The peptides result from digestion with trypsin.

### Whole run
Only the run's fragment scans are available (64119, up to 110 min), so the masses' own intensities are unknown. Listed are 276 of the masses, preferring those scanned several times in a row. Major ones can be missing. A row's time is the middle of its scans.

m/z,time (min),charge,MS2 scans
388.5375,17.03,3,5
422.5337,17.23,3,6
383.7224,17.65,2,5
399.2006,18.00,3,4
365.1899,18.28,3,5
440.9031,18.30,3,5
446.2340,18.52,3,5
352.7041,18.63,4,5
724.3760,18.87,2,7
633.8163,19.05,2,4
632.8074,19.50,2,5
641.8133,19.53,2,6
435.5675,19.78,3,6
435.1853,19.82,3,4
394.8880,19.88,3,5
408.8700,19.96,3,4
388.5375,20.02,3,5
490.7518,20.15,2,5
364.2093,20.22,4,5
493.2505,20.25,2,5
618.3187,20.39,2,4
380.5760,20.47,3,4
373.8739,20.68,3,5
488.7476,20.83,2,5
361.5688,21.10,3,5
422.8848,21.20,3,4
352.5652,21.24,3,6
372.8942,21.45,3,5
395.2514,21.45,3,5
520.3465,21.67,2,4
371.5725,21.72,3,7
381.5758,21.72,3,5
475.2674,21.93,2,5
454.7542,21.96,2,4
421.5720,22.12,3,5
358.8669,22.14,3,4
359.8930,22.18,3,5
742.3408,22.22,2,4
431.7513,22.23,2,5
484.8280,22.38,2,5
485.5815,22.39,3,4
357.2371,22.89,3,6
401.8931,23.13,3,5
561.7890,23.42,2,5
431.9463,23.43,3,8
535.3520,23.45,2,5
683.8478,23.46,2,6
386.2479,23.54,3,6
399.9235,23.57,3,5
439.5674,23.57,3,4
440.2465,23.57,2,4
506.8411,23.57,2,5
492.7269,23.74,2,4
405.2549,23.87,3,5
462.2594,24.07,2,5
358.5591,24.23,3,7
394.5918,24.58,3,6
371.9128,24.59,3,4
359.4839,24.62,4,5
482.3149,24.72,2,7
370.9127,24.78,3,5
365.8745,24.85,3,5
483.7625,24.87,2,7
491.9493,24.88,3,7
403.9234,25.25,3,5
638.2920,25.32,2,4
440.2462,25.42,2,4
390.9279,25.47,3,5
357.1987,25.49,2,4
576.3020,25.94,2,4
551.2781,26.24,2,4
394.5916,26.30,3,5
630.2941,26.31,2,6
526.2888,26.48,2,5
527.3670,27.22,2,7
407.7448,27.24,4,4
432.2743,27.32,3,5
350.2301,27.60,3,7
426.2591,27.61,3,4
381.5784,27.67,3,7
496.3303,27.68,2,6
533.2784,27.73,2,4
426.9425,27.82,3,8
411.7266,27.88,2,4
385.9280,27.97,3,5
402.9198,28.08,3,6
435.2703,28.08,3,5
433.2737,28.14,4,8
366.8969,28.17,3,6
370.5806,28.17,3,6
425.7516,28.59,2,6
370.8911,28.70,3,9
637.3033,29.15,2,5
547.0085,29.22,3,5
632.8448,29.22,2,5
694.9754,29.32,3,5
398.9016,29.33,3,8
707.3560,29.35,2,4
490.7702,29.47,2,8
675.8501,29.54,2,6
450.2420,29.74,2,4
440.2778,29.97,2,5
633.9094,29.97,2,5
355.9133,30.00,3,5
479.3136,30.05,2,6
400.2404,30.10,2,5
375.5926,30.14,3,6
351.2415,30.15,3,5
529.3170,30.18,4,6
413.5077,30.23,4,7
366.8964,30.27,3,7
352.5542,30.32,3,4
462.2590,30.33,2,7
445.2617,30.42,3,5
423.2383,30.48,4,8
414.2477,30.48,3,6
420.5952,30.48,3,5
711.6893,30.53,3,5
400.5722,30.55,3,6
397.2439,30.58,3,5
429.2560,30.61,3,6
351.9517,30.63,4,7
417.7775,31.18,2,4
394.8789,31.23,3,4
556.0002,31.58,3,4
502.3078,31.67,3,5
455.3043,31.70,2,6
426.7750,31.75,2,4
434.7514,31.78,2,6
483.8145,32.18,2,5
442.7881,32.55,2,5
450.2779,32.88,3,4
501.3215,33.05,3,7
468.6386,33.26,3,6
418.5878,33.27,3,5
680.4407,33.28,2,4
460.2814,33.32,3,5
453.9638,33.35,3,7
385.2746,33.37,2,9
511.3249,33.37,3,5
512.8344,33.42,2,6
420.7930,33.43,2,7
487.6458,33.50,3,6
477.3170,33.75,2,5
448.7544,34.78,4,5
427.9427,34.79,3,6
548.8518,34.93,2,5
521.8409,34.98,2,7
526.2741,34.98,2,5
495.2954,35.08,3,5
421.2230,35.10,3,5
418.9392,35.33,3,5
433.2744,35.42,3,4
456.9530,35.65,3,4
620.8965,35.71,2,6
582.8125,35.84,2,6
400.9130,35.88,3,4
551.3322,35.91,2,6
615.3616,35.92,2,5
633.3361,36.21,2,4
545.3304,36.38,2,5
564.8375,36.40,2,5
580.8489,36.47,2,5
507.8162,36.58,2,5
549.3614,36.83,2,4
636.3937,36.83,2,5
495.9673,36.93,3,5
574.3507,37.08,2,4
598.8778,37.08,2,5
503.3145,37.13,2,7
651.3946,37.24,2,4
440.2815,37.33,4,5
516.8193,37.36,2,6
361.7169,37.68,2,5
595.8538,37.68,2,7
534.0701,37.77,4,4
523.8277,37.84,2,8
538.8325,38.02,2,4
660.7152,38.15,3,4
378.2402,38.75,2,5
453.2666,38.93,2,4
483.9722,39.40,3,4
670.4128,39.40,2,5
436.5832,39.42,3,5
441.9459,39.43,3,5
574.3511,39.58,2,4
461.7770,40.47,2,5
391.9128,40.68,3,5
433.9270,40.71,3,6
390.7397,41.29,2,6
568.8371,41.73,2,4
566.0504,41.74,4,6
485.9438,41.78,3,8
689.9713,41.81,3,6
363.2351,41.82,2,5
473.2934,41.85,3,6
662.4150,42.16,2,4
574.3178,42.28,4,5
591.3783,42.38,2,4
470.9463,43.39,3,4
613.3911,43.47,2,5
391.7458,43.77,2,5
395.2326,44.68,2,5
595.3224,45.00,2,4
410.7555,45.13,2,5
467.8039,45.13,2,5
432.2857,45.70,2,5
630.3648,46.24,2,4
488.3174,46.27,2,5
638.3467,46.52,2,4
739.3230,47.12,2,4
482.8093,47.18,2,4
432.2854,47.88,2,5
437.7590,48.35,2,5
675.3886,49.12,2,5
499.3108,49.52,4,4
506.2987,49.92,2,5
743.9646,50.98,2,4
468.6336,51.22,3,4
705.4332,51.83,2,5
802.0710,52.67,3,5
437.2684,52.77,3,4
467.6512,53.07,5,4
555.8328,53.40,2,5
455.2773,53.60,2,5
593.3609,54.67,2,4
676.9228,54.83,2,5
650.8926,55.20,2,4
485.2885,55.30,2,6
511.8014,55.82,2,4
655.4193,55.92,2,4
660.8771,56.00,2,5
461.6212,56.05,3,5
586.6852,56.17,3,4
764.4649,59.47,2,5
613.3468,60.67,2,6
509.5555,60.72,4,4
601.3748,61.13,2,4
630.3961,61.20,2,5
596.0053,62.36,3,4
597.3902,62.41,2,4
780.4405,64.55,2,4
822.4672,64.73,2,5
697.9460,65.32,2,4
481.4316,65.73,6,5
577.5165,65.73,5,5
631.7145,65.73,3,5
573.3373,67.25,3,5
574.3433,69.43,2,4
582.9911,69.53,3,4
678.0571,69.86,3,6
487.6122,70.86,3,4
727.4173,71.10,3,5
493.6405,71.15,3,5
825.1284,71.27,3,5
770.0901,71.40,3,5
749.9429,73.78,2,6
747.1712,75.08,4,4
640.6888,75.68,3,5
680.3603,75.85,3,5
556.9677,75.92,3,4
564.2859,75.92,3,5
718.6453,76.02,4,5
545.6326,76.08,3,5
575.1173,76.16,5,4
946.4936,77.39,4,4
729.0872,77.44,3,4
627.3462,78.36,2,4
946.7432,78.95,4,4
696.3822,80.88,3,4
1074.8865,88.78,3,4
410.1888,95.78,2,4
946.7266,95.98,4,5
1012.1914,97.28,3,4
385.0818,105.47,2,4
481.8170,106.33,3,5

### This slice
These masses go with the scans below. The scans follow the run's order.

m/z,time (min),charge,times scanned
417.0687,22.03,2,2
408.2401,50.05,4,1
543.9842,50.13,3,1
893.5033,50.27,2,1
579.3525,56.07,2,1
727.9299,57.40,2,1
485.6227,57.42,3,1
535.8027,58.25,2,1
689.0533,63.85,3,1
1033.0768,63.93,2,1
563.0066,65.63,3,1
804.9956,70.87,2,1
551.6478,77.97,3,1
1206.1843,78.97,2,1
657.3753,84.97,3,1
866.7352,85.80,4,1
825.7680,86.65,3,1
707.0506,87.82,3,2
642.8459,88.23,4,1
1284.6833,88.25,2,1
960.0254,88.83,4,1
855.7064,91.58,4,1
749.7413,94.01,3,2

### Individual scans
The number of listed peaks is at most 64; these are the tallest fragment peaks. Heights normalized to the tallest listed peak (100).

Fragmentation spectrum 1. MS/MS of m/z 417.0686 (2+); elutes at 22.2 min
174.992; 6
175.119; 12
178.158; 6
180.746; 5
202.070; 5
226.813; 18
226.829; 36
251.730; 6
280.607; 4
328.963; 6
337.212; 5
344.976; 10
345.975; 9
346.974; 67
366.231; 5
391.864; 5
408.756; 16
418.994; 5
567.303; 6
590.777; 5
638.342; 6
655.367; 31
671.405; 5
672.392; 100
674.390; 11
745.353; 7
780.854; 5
Candidate: unidentified

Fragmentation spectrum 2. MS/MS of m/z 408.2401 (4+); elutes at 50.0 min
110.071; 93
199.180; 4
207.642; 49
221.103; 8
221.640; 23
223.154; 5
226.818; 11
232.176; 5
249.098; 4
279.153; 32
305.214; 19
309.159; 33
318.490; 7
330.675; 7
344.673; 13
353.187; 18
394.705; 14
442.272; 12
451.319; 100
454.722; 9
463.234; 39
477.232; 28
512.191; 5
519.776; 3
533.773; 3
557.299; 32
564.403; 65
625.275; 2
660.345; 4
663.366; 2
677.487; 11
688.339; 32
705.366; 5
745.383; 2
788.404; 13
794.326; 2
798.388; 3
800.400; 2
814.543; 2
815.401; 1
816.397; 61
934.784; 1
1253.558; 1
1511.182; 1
Candidate: [TMTpro]-HDMQHLLK[TMTpro] [0.99]
Explained peaks:
| m/z | ion |
|---|---|
| 451.319 | y(1) |
| 564.403 | y(2) |
| 677.487 | y(3) |
| 814.543 | y(4) |
| 442.272 | b(1) |
| 221.640 | b(1)^2 |
| 557.299 | b(2) |
| 279.153 | b(2)^2 |
| 688.339 | b(3) |
| 344.673 | b(3)^2 |
| 816.397 | b(4) |
| 477.232 | b(5)^2 |
| 318.490 | b(5)^3 |
| 533.773 | b(6)^2 |
| 798.388 | b(4)-H2O |
| 660.345 | a(3) |
| 788.404 | a(4) |
| 512.191 | internal-DMQH |
| 110.071 | immonium H |
| 305.214 | tag ion |

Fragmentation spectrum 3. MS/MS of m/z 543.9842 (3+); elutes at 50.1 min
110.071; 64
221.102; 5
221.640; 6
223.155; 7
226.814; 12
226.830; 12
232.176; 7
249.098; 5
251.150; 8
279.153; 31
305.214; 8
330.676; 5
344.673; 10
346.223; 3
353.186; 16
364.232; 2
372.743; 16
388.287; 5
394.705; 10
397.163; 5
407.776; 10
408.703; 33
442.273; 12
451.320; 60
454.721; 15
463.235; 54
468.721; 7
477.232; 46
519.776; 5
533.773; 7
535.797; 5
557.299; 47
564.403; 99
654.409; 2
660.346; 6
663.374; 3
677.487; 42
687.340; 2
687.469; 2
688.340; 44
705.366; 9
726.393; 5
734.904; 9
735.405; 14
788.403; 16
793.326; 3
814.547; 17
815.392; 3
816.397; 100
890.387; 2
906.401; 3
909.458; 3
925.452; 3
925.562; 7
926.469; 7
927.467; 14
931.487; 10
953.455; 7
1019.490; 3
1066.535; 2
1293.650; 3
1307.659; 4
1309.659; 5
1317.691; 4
Same neutral mass as scan 2, in a different charge state and at about the same time. Shared peaks include that scan's b(3)^2, b(4), b(5)^2, b(6)^2, y(1), y(2), y(3) and y(4).
Candidate: [TMTpro]-HDMQHLLK[TMTpro] [0.99]
Explained peaks:
| m/z | ion |
|---|---|
| 451.320 | y(1) |
| 564.403 | y(2) |
| 677.487 | y(3) |
| 814.547 | y(4) |
| 407.776 | y(4)^2 |
| 442.273 | b(1) |
| 221.640 | b(1)^2 |
| 557.299 | b(2) |
| 279.153 | b(2)^2 |
| 688.340 | b(3) |
| 344.673 | b(3)^2 |
| 816.397 | b(4) |
| 408.703 | b(4)^2 |
| 953.455 | b(5) |
| 477.232 | b(5)^2 |
| 1066.535 | b(6) |
| 533.773 | b(6)^2 |
| 468.721 | b(5)-NH3^2 |
| 660.346 | a(3) |
| 788.403 | a(4) |
| 223.155 | internal-HL-CO |
| 251.150 | internal-HL |
| 364.232 | internal-HLL |
| 397.163 | internal-MQH |
| 110.071 | immonium H |
| 305.214 | tag ion |

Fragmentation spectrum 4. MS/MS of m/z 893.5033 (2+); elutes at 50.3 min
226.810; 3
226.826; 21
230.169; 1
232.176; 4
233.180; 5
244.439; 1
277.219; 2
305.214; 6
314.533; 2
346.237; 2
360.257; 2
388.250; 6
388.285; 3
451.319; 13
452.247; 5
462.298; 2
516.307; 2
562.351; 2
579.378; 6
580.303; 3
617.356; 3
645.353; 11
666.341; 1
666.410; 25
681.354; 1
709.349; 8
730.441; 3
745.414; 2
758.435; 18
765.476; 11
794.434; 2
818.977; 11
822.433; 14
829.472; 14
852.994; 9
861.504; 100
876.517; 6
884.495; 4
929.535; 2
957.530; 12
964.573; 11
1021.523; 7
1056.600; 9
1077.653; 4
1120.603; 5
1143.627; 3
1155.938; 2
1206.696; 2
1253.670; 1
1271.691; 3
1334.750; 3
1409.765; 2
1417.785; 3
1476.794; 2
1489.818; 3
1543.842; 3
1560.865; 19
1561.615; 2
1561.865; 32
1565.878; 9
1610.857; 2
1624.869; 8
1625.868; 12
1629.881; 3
Candidate: [TMTpro]-M[Oxidation]QELAQVSQK[TMTpro] [0.99]
Explained peaks:
| m/z | ion |
|---|---|
| 451.319 | y(1) |
| 579.378 | y(2) |
| 666.410 | y(3) |
| 765.476 | y(4) |
| 964.573 | y(6) |
| 1077.653 | y(7) |
| 1206.696 | y(8) |
| 1334.750 | y(9) |
| 452.247 | b(1) |
| 580.303 | b(2) |
| 709.349 | b(3) |
| 822.433 | b(4) |
| 1021.523 | b(6) |
| 1120.603 | b(7) |
| 562.351 | y(2)-NH3 |
| 876.517 | y(5)-NH3 |
| 516.307 | b(2)-CH4SO |
| 645.353 | b(3)-CH4SO |
| 758.435 | b(4)-CH4SO |
| 829.472 | b(5)-CH4SO |
| 957.530 | b(6)-CH4SO |
| 1056.600 | b(7)-CH4SO |
| 1143.627 | b(8)-CH4SO |
| 1271.691 | b(9)-CH4SO |
| 681.354 | a(3) |
| 794.434 | a(4) |
| 861.504 | precursor-CH4SO^2 |
| 884.495 | precursor-H2O^2 |
| 305.214 | tag ion |

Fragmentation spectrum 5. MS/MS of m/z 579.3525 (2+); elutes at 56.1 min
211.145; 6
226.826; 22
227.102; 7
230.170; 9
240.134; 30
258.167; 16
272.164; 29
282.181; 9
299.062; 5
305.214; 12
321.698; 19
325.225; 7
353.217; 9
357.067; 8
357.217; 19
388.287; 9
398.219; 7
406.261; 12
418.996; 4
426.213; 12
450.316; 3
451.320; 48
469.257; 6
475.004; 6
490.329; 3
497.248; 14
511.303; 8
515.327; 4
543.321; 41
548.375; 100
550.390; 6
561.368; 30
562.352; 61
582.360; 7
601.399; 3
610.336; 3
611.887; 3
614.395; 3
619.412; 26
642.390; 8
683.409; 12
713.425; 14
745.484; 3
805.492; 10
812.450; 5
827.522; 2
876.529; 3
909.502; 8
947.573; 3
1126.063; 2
Candidate: IPAAWAPK[TMTpro] [0.99]
Explained peaks:
| m/z | ion |
|---|---|
| 451.320 | y(1) |
| 548.375 | y(2) |
| 619.412 | y(3) |
| 805.492 | y(4) |
| 876.529 | y(5) |
| 947.573 | y(6) |
| 211.145 | b(2) |
| 282.181 | b(3) |
| 353.217 | b(4) |
| 610.336 | b(6) |
| 601.399 | y(3)-H2O |
| 325.225 | a(4) |
| 240.134 | internal-PAA |
| 426.213 | internal-PAAW |
| 305.214 | tag ion |

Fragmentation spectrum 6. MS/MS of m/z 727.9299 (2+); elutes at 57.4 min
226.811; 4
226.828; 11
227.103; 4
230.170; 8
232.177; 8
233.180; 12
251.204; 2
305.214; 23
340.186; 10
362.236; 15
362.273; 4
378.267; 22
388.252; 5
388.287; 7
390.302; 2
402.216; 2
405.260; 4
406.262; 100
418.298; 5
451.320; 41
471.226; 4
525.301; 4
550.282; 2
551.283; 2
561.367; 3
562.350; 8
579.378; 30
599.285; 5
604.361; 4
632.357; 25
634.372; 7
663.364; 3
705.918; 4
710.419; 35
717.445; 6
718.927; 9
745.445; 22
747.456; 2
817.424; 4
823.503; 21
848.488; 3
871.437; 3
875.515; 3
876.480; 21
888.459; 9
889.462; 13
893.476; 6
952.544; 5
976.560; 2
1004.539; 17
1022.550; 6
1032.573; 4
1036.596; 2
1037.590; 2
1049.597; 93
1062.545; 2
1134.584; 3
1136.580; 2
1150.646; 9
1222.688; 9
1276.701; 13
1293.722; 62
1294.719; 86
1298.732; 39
Candidate: [TMTpro]-TPELMQK[TMTpro] [0.99]
Explained peaks:
| m/z | ion |
|---|---|
| 451.320 | y(1) |
| 579.378 | y(2) |
| 710.419 | y(3) |
| 823.503 | y(4) |
| 952.544 | y(5) |
| 1049.597 | y(6) |
| 525.301 | y(6)^2 |
| 406.262 | b(1) |
| 632.357 | b(3) |
| 745.445 | b(4) |
| 876.480 | b(5) |
| 1004.539 | b(6) |
| 561.367 | y(2)-H2O |
| 562.350 | y(2)-NH3 |
| 1032.573 | y(6)-NH3 |
| 378.267 | a(1) |
| 604.361 | a(3) |
| 717.445 | a(4) |
| 848.488 | a(5) |
| 718.927 | precursor-H2O^2 |
| 227.103 | internal-PE |
| 340.186 | internal-PEL |
| 471.226 | internal-PELM |
| 599.285 | internal-PELMQ |
| 305.214 | tag ion |

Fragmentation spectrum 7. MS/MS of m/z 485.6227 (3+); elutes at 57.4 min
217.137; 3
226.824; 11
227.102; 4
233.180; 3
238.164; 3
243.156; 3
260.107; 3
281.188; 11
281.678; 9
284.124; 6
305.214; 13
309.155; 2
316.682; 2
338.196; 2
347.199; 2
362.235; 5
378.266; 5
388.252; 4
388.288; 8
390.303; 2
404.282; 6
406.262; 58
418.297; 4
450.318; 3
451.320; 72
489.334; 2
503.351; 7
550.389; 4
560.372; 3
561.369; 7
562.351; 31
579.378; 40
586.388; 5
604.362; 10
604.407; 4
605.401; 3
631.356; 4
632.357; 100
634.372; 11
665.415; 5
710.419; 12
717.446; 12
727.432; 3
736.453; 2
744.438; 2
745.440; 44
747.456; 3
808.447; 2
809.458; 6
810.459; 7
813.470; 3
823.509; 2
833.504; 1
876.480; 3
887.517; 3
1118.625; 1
Same neutral mass as scan 6, at another charge and at about the same time. Shared peaks include scan 6's b(1), b(3), b(4), b(5), y(1), y(2), y(3) and y(4).
Candidate: [TMTpro]-TPELMQK[TMTpro] [0.98]
Explained peaks:
| m/z | ion |
|---|---|
| 451.320 | y(1) |
| 579.378 | y(2) |
| 710.419 | y(3) |
| 823.509 | y(4) |
| 406.262 | b(1) |
| 632.357 | b(3) |
| 745.440 | b(4) |
| 876.480 | b(5) |
| 561.369 | y(2)-H2O |
| 562.351 | y(2)-NH3 |
| 281.678 | y(2)-NH3^2 |
| 347.199 | y(3)-NH3^2 |
| 727.432 | b(4)-H2O |
| 378.266 | a(1) |
| 604.362 | a(3) |
| 717.446 | a(4) |
| 227.102 | internal-PE |
| 260.107 | internal-MQ |
| 305.214 | tag ion |

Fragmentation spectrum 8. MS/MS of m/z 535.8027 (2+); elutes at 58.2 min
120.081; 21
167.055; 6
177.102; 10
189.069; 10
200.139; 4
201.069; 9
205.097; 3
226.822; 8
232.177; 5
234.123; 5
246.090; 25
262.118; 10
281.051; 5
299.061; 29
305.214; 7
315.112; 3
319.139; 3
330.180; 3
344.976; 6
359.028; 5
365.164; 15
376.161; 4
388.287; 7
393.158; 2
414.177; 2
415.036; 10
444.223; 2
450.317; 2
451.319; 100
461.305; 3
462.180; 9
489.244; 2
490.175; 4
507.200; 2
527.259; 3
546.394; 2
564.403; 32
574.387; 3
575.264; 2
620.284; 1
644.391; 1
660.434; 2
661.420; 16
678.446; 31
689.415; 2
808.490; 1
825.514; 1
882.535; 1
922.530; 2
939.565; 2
Candidate: MGGFNLK[TMTpro] [0.99]
Explained peaks:
| m/z | ion |
|---|---|
| 451.319 | y(1) |
| 564.403 | y(2) |
| 678.446 | y(3) |
| 825.514 | y(4) |
| 882.535 | y(5) |
| 939.565 | y(6) |
| 189.069 | b(2) |
| 246.090 | b(3) |
| 393.158 | b(4) |
| 507.200 | b(5) |
| 620.284 | b(6) |
| 546.394 | y(2)-H2O |
| 660.434 | y(3)-H2O |
| 661.420 | y(3)-NH3 |
| 808.490 | y(4)-NH3 |
| 922.530 | y(6)-NH3 |
| 490.175 | b(5)-NH3 |
| 365.164 | a(4) |
| 177.102 | internal-GF-CO |
| 205.097 | internal-GF |
| 234.123 | internal-FN-CO |
| 262.118 | internal-FN |
| 319.139 | internal-GFN |
| 376.161 | internal-GGFN |
| 120.081 | immonium F |
| 305.214 | tag ion |

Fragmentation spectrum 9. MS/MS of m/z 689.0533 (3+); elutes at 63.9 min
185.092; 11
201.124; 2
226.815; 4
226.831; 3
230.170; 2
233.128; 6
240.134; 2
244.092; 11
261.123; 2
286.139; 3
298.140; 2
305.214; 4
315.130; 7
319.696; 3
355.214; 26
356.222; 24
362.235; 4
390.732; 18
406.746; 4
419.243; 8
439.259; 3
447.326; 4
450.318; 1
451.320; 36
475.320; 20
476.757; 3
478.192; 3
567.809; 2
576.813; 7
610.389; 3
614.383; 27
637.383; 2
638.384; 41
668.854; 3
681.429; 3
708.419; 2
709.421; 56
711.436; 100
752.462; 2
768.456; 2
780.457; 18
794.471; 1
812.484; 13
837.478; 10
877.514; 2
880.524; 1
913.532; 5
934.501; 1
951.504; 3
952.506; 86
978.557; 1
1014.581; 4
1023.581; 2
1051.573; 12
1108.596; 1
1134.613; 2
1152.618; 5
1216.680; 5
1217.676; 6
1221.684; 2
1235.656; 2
Candidate: [TMTpro]-GIYAAGDVTTTPYK[TMTpro] [0.99]
Explained peaks:
| m/z | ion |
|---|---|
| 451.320 | y(1) |
| 614.383 | y(2) |
| 711.436 | y(3) |
| 356.222 | y(3)^2 |
| 812.484 | y(4) |
| 406.746 | y(4)^2 |
| 913.532 | y(5) |
| 1014.581 | y(6) |
| 362.235 | b(1) |
| 475.320 | b(2) |
| 638.384 | b(3) |
| 709.421 | b(4) |
| 780.457 | b(5) |
| 837.478 | b(6) |
| 952.506 | b(7) |
| 1051.573 | b(8) |
| 1152.618 | b(9) |
| 794.471 | y(4)-H2O |
| 934.501 | b(7)-H2O |
| 1134.613 | b(9)-H2O |
| 1235.656 | b(10)-H2O |
| 447.326 | a(2) |
| 610.389 | a(3) |
| 681.429 | a(4) |
| 752.462 | a(5) |
| 1023.581 | a(8) |
| 201.124 | internal-VT |
| 233.128 | internal-PY-CO |
| 244.092 | internal-AGD |
| 261.123 | internal-PY |
| 315.130 | internal-AAGD |
| 305.214 | tag ion |

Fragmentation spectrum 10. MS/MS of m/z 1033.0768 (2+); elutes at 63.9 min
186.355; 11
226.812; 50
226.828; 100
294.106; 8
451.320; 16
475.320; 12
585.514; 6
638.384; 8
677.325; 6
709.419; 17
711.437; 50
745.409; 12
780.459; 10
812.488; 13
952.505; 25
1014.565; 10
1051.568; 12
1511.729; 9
The same neutral mass as scan 9, in a different charge state and at about the same time. Shared peaks include scan 9's b(4), b(5), b(7), b(8), y(1), y(3), y(4) and y(6).
Candidate: [TMTpro]-GIYAAGDVTTTPYK[TMTpro] [0.99]
Explained peaks:
| m/z | ion |
|---|---|
| 451.320 | y(1) |
| 711.437 | y(3) |
| 812.488 | y(4) |
| 1014.565 | y(6) |
| 475.320 | b(2) |
| 638.384 | b(3) |
| 709.419 | b(4) |
| 780.459 | b(5) |
| 952.505 | b(7) |
| 1051.568 | b(8) |

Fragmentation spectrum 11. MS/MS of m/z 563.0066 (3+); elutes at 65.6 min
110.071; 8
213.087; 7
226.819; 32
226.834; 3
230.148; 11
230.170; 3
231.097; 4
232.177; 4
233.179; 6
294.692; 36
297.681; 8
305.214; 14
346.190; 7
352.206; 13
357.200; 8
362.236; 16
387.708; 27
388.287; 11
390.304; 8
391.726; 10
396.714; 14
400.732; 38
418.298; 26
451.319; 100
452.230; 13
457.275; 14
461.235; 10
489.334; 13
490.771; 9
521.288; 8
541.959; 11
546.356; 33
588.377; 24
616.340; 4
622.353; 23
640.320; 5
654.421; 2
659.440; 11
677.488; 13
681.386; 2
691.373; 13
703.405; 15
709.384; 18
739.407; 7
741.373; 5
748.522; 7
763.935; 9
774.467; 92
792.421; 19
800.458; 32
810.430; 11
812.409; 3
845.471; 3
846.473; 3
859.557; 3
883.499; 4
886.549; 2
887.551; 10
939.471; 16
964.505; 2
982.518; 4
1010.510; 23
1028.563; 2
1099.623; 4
Candidate: [TMTpro]-IAGIN[Deamidated]IPDHK[TMTpro] [0.99]
Explained peaks:
| m/z | ion |
|---|---|
| 451.319 | y(1) |
| 588.377 | y(2) |
| 294.692 | y(2)^2 |
| 703.405 | y(3) |
| 352.206 | y(3)^2 |
| 800.458 | y(4) |
| 400.732 | y(4)^2 |
| 457.275 | y(5)^2 |
| 1028.563 | y(6) |
| 418.298 | b(1) |
| 489.334 | b(2) |
| 546.356 | b(3) |
| 659.440 | b(4) |
| 774.467 | b(5) |
| 887.551 | b(6) |
| 1099.623 | b(8) |
| 391.726 | y(4)-H2O^2 |
| 390.304 | a(1) |
| 859.557 | a(6) |
| 213.087 | internal-PD |
| 110.071 | immonium H |
| 305.214 | tag ion |

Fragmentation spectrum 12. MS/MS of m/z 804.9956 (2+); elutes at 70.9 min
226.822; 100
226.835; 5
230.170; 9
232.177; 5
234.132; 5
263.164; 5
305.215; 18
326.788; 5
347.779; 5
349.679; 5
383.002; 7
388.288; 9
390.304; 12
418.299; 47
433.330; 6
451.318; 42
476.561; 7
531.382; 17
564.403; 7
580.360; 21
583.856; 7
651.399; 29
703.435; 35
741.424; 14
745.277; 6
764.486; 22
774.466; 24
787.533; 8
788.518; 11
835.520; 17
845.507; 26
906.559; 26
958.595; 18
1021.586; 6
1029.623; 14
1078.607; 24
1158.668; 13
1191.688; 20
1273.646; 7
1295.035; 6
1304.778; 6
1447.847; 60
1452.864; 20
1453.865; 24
Candidate: [TMTpro]-LIGDAALAEK[TMTpro] [0.99]
Explained peaks:
| m/z | ion |
|---|---|
| 451.318 | y(1) |
| 580.360 | y(2) |
| 651.399 | y(3) |
| 764.486 | y(4) |
| 835.520 | y(5) |
| 906.559 | y(6) |
| 1021.586 | y(7) |
| 1078.607 | y(8) |
| 1191.688 | y(9) |
| 418.299 | b(1) |
| 531.382 | b(2) |
| 703.435 | b(4) |
| 774.466 | b(5) |
| 845.507 | b(6) |
| 958.595 | b(7) |
| 1029.623 | b(8) |
| 1158.668 | b(9) |
| 390.304 | a(1) |
| 305.215 | tag ion |

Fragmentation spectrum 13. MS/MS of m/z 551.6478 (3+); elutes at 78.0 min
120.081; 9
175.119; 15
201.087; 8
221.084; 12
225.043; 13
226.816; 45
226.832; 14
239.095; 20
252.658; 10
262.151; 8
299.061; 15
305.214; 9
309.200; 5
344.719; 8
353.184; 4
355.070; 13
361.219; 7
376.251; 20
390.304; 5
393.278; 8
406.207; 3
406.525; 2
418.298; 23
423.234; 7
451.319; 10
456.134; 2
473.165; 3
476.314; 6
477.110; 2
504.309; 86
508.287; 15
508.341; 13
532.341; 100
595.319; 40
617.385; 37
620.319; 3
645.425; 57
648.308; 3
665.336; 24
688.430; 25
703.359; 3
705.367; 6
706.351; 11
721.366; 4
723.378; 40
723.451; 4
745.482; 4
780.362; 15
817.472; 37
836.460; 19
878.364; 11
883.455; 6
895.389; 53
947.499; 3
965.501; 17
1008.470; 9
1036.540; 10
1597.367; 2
Candidate: [TMTpro]-AQIAELQSFVSR [0.99]
Explained peaks:
| m/z | ion |
|---|---|
| 175.119 | y(1) |
| 262.151 | y(2) |
| 361.219 | y(3) |
| 508.287 | y(4) |
| 595.319 | y(5) |
| 723.378 | y(6) |
| 836.460 | y(7) |
| 965.501 | y(8) |
| 1036.540 | y(9) |
| 376.251 | b(1) |
| 504.309 | b(2) |
| 688.430 | b(4) |
| 817.472 | b(5) |
| 705.367 | y(6)-H2O |
| 706.351 | y(6)-NH3 |
| 353.184 | y(6)-H2O^2 |
| 947.499 | y(8)-H2O |
| 476.314 | a(2) |
| 201.087 | internal-AE |
| 120.081 | immonium F |
| 305.214 | tag ion |
Probable second peptide in the scan: [TMTpro]-INLLDDNQFTR, charge 3, m/z 551.64; its peaks: y(3) 423.234, b(2) 532.341, b(3) 645.425, y(5) 665.336, y(6) 780.362, y(7) 895.389, y(8) 1008.470

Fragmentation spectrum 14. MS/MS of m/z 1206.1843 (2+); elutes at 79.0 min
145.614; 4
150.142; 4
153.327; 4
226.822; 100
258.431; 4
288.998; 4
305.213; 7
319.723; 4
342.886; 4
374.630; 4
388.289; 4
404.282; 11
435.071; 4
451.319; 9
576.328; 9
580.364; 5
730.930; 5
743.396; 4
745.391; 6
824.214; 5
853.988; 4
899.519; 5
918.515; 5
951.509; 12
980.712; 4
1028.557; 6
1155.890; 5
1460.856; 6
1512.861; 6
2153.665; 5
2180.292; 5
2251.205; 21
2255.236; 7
Candidate: [TMTpro]-VGDLFDK[TMTpro]ETFAEK[TMTpro] [0.99]
Explained peaks:
| m/z | ion |
|---|---|
| 451.319 | y(1) |
| 580.364 | y(2) |
| 899.519 | y(5) |
| 1028.557 | y(6) |
| 1460.856 | y(7) |
| 730.930 | y(7)^2 |
| 918.515 | y(10)^2 |
| 404.282 | b(1) |
| 576.328 | b(3) |
| 951.509 | b(6) |
| 1512.861 | b(8) |
| 305.213 | tag ion |

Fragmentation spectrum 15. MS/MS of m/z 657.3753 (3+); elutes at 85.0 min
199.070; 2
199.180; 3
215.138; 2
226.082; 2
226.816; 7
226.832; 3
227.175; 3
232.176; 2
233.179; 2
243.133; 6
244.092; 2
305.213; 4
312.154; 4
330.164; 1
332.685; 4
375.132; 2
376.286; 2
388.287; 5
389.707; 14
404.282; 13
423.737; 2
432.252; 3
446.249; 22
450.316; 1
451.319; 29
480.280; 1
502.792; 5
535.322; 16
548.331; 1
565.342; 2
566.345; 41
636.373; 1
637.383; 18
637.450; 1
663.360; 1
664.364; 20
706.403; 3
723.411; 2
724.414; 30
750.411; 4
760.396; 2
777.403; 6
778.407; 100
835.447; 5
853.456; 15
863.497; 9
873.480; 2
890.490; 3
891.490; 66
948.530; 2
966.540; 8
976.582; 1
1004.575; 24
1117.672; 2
Candidate: [TMTpro]-VMENLLLESADK[TMTpro] [0.99]
Explained peaks:
| m/z | ion |
|---|---|
| 451.319 | y(1) |
| 566.345 | y(2) |
| 637.383 | y(3) |
| 724.414 | y(4) |
| 853.456 | y(5) |
| 966.540 | y(6) |
| 404.282 | b(1) |
| 535.322 | b(2) |
| 664.364 | b(3) |
| 778.407 | b(4) |
| 891.490 | b(5) |
| 1004.575 | b(6) |
| 548.331 | y(2)-H2O |
| 706.403 | y(4)-H2O |
| 835.447 | y(5)-H2O |
| 948.530 | y(6)-H2O |
| 760.396 | b(4)-H2O |
| 873.480 | b(5)-H2O |
| 376.286 | a(1) |
| 636.373 | a(3) |
| 750.411 | a(4) |
| 863.497 | a(5) |
| 976.582 | a(6) |
| 199.180 | internal-LL-CO |
| 215.138 | internal-LE-CO |
| 226.082 | internal-EN-H2O |
| 227.175 | internal-LL |
| 243.133 | internal-LE |
| 244.092 | internal-EN |
| 312.154 | internal-LES-H2O |
| 330.164 | internal-LES |
| 375.132 | internal-MEN |
| 305.213 | tag ion |

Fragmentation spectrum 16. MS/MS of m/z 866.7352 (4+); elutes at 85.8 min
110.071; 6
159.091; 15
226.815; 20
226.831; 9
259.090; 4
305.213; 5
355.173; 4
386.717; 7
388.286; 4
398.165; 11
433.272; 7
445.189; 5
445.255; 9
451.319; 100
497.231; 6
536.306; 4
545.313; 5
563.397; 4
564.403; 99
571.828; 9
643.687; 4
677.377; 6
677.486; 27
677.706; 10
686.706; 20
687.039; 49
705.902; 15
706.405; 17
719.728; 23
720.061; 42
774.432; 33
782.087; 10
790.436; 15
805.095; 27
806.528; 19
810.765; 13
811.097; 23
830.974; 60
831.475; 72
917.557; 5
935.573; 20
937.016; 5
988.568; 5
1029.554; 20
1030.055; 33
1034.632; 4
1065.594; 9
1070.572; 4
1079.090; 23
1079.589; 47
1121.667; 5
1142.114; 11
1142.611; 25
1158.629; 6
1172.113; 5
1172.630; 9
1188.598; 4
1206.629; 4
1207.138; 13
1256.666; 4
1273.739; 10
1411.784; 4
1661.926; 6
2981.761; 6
Candidate: [TMTpro]-QAGATGVVTALHHIPNGEVWSVEEILK[TMTpro] [0.99]
Explained peaks:
| m/z | ion |
|---|---|
| 451.319 | y(1) |
| 564.403 | y(2) |
| 677.486 | y(3) |
| 806.528 | y(4) |
| 935.573 | y(5) |
| 1034.632 | y(6) |
| 1121.667 | y(7) |
| 433.272 | b(1) |
| 790.436 | b(6) |
| 988.568 | b(8) |
| 1273.739 | b(11) |
| 705.902 | b(12)^2 |
| 774.432 | b(13)^2 |
| 830.974 | b(14)^2 |
| 643.687 | b(17)^3 |
| 1029.554 | b(18)^2 |
| 686.706 | b(18)^3 |
| 1079.090 | b(19)^2 |
| 719.728 | b(19)^3 |
| 810.765 | b(21)^3 |
| 917.557 | y(5)-H2O |
| 1070.572 | b(19)-NH3^2 |
| 1206.629 | b(21)-H2O^2 |
| 1207.138 | b(21)-NH3^2 |
| 1256.666 | b(22)-NH3^2 |
| 259.090 | internal-EE |
| 398.165 | internal-PNGE |
| 445.189 | internal-SVEE |
| 497.231 | internal-PNGEV |
| 110.071 | immonium H |
| 159.091 | immonium W |
| 305.213 | tag ion |
| 706.405 | b(12)^2 M+1 |
| 720.061 | b(19)^3 M+1 |
| 811.097 | b(21)^3 M+1 |
| 831.475 | b(14)^2 M+1 |
| 1030.055 | b(18)^2 M+1 |
| 1079.589 | b(19)^2 M+1 |

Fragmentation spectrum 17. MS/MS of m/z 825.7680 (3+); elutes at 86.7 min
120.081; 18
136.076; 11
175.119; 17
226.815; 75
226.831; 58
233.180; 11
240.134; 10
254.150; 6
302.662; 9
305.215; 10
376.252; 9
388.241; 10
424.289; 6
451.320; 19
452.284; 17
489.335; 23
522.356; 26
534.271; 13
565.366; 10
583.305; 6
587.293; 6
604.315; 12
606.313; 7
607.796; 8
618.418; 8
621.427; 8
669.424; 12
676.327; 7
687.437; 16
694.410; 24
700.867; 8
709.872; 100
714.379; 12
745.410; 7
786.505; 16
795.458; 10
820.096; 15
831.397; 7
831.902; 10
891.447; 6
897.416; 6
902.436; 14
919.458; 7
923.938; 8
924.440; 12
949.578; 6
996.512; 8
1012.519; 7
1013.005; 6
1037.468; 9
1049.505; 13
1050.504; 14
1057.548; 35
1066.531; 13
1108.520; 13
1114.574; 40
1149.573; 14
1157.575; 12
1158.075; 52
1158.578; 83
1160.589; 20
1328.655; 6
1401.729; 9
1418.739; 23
Candidate: [TMTpro]-FLETFDGPVVFSVESEGRR [0.99]
Explained peaks:
| m/z | ion |
|---|---|
| 175.119 | y(1) |
| 388.241 | y(3) |
| 604.315 | y(5) |
| 302.662 | y(5)^2 |
| 919.458 | y(8) |
| 1066.531 | y(9) |
| 583.305 | y(10)^2 |
| 1418.739 | y(13) |
| 709.872 | y(13)^2 |
| 891.447 | y(16)^2 |
| 452.284 | b(1) |
| 565.366 | b(2) |
| 694.410 | b(3) |
| 795.458 | b(4) |
| 1057.548 | b(6) |
| 1114.574 | b(7) |
| 587.293 | y(5)-NH3 |
| 902.436 | y(8)-NH3 |
| 1049.505 | y(9)-NH3 |
| 700.867 | y(13)-H2O^2 |
| 424.289 | a(1) |
| 820.096 | precursor-NH3^3 |
| 254.150 | internal-GPV |
| 120.081 | immonium F |
| 305.215 | tag ion |
| 1050.504 | y(9)-NH3 M+1 |

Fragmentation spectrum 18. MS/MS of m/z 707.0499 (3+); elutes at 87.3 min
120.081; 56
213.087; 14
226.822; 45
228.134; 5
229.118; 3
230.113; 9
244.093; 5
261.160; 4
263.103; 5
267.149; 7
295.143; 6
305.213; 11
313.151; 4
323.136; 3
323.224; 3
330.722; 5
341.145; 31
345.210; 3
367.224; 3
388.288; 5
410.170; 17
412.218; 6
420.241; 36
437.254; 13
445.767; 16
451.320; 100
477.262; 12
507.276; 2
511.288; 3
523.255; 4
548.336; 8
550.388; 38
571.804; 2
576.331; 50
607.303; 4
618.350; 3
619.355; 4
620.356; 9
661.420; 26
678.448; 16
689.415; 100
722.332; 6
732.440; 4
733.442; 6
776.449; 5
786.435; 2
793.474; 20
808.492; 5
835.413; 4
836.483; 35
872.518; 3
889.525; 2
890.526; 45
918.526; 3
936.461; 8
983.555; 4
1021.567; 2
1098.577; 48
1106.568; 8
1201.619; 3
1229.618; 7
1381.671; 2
Candidate: [TMTpro]-N[Deamidated]GVLFFDMPDQVK[TMTpro] [0.99]
Explained peaks:
| m/z | ion |
|---|---|
| 451.320 | y(1) |
| 550.388 | y(2) |
| 678.448 | y(3) |
| 793.474 | y(4) |
| 890.526 | y(5) |
| 445.767 | y(5)^2 |
| 1021.567 | y(6) |
| 511.288 | y(6)^2 |
| 420.241 | b(1) |
| 477.262 | b(2) |
| 576.331 | b(3) |
| 689.415 | b(4) |
| 836.483 | b(5) |
| 983.555 | b(6) |
| 1098.577 | b(7) |
| 1229.618 | b(8) |
| 661.420 | y(3)-NH3 |
| 776.449 | y(4)-NH3 |
| 872.518 | y(5)-H2O |
| 437.254 | y(5)-NH3^2 |
| 548.336 | a(3) |
| 808.492 | a(5) |
| 1201.619 | a(8) |
| 213.087 | internal-PD |
| 228.134 | internal-QV |
| 244.093 | internal-DQ |
| 261.160 | internal-LF |
| 263.103 | internal-FD |
| 267.149 | internal-FF-CO |
| 295.143 | internal-FF |
| 341.145 | internal-PDQ |
| 410.170 | internal-FFD |
| 523.255 | internal-LFFD |
| 120.081 | immonium F |
| 305.213 | tag ion |

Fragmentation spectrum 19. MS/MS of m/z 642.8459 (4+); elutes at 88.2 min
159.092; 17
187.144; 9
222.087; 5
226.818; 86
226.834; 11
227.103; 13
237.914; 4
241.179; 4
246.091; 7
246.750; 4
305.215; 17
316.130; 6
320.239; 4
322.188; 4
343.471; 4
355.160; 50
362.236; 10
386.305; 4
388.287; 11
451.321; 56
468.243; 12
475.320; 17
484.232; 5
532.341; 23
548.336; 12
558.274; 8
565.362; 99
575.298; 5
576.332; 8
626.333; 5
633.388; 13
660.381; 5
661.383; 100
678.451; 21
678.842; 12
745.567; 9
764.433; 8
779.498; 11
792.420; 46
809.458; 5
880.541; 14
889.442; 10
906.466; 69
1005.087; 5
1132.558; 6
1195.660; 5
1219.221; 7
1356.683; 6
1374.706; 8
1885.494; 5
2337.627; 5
Candidate: [TMTpro]-GLGEMNPEQLWETTLNK[TMTpro] [0.99]
Explained peaks:
| m/z | ion |
|---|---|
| 451.321 | y(1) |
| 565.362 | y(2) |
| 678.451 | y(3) |
| 779.498 | y(4) |
| 880.541 | y(5) |
| 1195.660 | y(7) |
| 362.236 | b(1) |
| 475.320 | b(2) |
| 532.341 | b(3) |
| 661.383 | b(4) |
| 792.420 | b(5) |
| 906.466 | b(6) |
| 1132.558 | b(8) |
| 548.336 | y(2)-NH3 |
| 889.442 | b(6)-NH3 |
| 1356.683 | b(10)-NH3 |
| 633.388 | a(4) |
| 764.433 | a(5) |
| 227.103 | internal-PE |
| 246.091 | internal-MN |
| 316.130 | internal-WE |
| 355.160 | internal-PEQ |
| 468.243 | internal-PEQL |
| 159.092 | immonium W |
| 305.215 | tag ion |

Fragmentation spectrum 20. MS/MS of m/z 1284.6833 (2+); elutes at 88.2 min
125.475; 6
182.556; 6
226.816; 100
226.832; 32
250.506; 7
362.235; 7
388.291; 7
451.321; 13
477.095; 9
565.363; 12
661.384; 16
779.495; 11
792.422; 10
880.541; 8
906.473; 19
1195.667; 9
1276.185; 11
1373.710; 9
The same neutral mass as scan 19, at another charge and at about the same time. Shared peaks include scan 19's b(4), b(5), b(6), y(1), y(2), y(4), y(5) and y(7).
Candidate: [TMTpro]-GLGEMNPEQLWETTLNK[TMTpro] [0.99]
Explained peaks:
| m/z | ion |
|---|---|
| 451.321 | y(1) |
| 565.363 | y(2) |
| 779.495 | y(4) |
| 880.541 | y(5) |
| 1195.667 | y(7) |
| 362.235 | b(1) |
| 661.384 | b(4) |
| 792.422 | b(5) |
| 906.473 | b(6) |
| 1373.710 | b(10) |
| 1276.185 | precursor-NH3^2 |

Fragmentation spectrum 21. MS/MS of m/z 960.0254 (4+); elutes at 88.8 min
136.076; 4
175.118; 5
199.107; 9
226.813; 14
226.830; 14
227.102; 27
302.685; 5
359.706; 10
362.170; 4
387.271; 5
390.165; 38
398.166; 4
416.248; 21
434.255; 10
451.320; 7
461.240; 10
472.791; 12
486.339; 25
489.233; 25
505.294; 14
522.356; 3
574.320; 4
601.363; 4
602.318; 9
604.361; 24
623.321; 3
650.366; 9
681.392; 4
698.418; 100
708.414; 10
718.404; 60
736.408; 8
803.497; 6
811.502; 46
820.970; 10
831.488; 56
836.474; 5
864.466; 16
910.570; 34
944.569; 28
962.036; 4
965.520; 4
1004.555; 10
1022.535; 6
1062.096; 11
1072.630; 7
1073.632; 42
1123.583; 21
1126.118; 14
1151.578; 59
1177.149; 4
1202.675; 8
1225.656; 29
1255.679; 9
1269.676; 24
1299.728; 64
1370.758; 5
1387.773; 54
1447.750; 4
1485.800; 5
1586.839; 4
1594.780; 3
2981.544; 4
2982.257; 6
Candidate: [TMTpro]-EAVNLIQSLDPRPGQSIQTGEPEYVIPDVLVR [0.99]
Explained peaks:
| m/z | ion |
|---|---|
| 175.118 | y(1) |
| 387.271 | y(3) |
| 486.339 | y(4) |
| 601.363 | y(5) |
| 698.418 | y(6) |
| 811.502 | y(7) |
| 910.570 | y(8) |
| 1073.632 | y(9) |
| 1202.675 | y(10) |
| 1299.728 | y(11) |
| 650.366 | y(11)^2 |
| 1485.800 | y(13) |
| 1586.839 | y(14) |
| 1225.656 | y(22)^2 |
| 434.255 | b(1) |
| 505.294 | b(2) |
| 604.361 | b(3) |
| 718.404 | b(4) |
| 831.488 | b(5) |
| 944.569 | b(6) |
| 1072.630 | b(7) |
| 1387.773 | b(10) |
| 820.970 | b(12)^2 |
| 962.036 | b(15)^2 |
| 1062.096 | b(17)^2 |
| 1126.118 | b(18)^2 |
| 1269.676 | b(21)^2 |
| 681.392 | y(6)-NH3 |
| 1370.758 | b(10)-NH3 |
| 803.497 | a(5) |
| 199.107 | internal-EP-CO |
| 227.102 | internal-EP |
| 390.165 | internal-PEY |
| 489.233 | internal-PEYV |
| 602.318 | internal-PEYVI |
| 623.321 | internal-PRPGQS |
| 136.076 | immonium Y |

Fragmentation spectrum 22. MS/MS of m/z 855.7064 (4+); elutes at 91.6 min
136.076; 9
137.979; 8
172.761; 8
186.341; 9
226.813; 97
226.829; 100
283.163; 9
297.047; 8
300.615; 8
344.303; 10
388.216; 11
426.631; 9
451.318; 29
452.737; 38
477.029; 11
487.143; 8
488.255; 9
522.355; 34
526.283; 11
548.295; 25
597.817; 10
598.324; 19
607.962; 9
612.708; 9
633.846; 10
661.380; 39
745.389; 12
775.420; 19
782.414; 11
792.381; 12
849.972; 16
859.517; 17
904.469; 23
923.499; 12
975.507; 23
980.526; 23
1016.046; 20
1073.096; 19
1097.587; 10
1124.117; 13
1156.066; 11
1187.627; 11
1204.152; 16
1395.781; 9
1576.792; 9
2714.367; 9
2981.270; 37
Candidate: [TMTpro]-NELNEAAETLANFLK[TMTpro]DDAN[Deamidated]IHAIQR [0.45] / [TMTpro]-NELNEAAETLANFLK[TMTpro]DDANIHAIQ[Deamidated]R [0.35]
Explained peaks, assuming the first:
| m/z | ion |
|---|---|
| 923.499 | y(8) |
| 849.972 | y(12)^2 |
| 980.526 | y(14)^2 |
| 1016.046 | y(15)^2 |
| 1187.627 | y(18)^2 |
| 548.295 | b(2) |
| 661.380 | b(3) |
| 775.420 | b(4) |
| 904.469 | b(5) |
| 975.507 | b(6) |

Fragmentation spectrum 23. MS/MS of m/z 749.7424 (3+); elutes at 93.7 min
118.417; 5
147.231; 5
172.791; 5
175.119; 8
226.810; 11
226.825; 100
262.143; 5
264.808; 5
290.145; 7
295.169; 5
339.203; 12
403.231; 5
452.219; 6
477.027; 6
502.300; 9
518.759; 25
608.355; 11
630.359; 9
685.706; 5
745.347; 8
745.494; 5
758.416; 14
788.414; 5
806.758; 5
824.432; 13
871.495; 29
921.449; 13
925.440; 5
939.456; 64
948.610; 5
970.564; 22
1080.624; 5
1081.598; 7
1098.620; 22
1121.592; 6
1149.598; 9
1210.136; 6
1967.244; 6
Candidate: [TMTpro]-TTTTDDPLQVLQQVLDR [0.99]
Explained peaks:
| m/z | ion |
|---|---|
| 175.119 | y(1) |
| 290.145 | y(2) |
| 403.231 | y(3) |
| 502.300 | y(4) |
| 630.359 | y(5) |
| 758.416 | y(6) |
| 871.495 | y(7) |
| 970.564 | y(8) |
| 1098.620 | y(9) |
| 608.355 | b(3) |
| 824.432 | b(5) |
| 939.456 | b(6) |
| 1149.598 | b(8) |
| 1080.624 | y(9)-H2O |
| 1081.598 | y(9)-NH3 |
| 921.449 | b(6)-H2O |
| 1121.592 | a(8) |
| 339.203 | internal-PLQ |

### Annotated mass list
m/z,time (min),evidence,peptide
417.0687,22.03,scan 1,no label
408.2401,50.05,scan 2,[TMTpro]-HDMQHLLK[TMTpro]
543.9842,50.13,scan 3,[TMTpro]-HDMQHLLK[TMTpro]
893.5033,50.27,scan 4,[TMTpro]-M[Oxidation]QELAQVSQK[TMTpro]
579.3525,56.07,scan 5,IPAAWAPK[TMTpro]
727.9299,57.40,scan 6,[TMTpro]-TPELMQK[TMTpro]
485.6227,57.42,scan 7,[TMTpro]-TPELMQK[TMTpro]
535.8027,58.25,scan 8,MGGFNLK[TMTpro]
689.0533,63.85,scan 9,[TMTpro]-GIYAAGDVTTTPYK[TMTpro]
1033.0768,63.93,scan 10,[TMTpro]-GIYAAGDVTTTPYK[TMTpro]
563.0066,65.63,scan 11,[TMTpro]-IAGIN[Deamidated]IPDHK[TMTpro]
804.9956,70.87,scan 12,[TMTpro]-LIGDAALAEK[TMTpro]
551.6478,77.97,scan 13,[TMTpro]-AQIAELQSFVSR
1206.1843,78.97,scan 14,[TMTpro]-VGDLFDK[TMTpro]ETFAEK[TMTpro]
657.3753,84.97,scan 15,[TMTpro]-VMENLLLESADK[TMTpro]
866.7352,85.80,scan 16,[TMTpro]-QAGATGVVTALHHIPNGEVWSVEEILK[TMTpro]
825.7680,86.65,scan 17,[TMTpro]-FLETFDGPVVFSVESEGRR
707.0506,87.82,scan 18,[TMTpro]-N[Deamidated]GVLFFDMPDQVK[TMTpro]
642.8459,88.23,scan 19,[TMTpro]-GLGEMNPEQLWETTLNK[TMTpro]
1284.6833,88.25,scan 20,[TMTpro]-GLGEMNPEQLWETTLNK[TMTpro]
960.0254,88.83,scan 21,[TMTpro]-EAVNLIQSLDPRPGQSIQTGEPEYVIPDVLVR
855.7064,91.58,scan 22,[TMTpro]-NELNEAAETLANFLK[TMTpro]DDAN[Deamidated]IHAIQR (only a guess)
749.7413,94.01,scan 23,[TMTpro]-TTTTDDPLQVLQQVLDR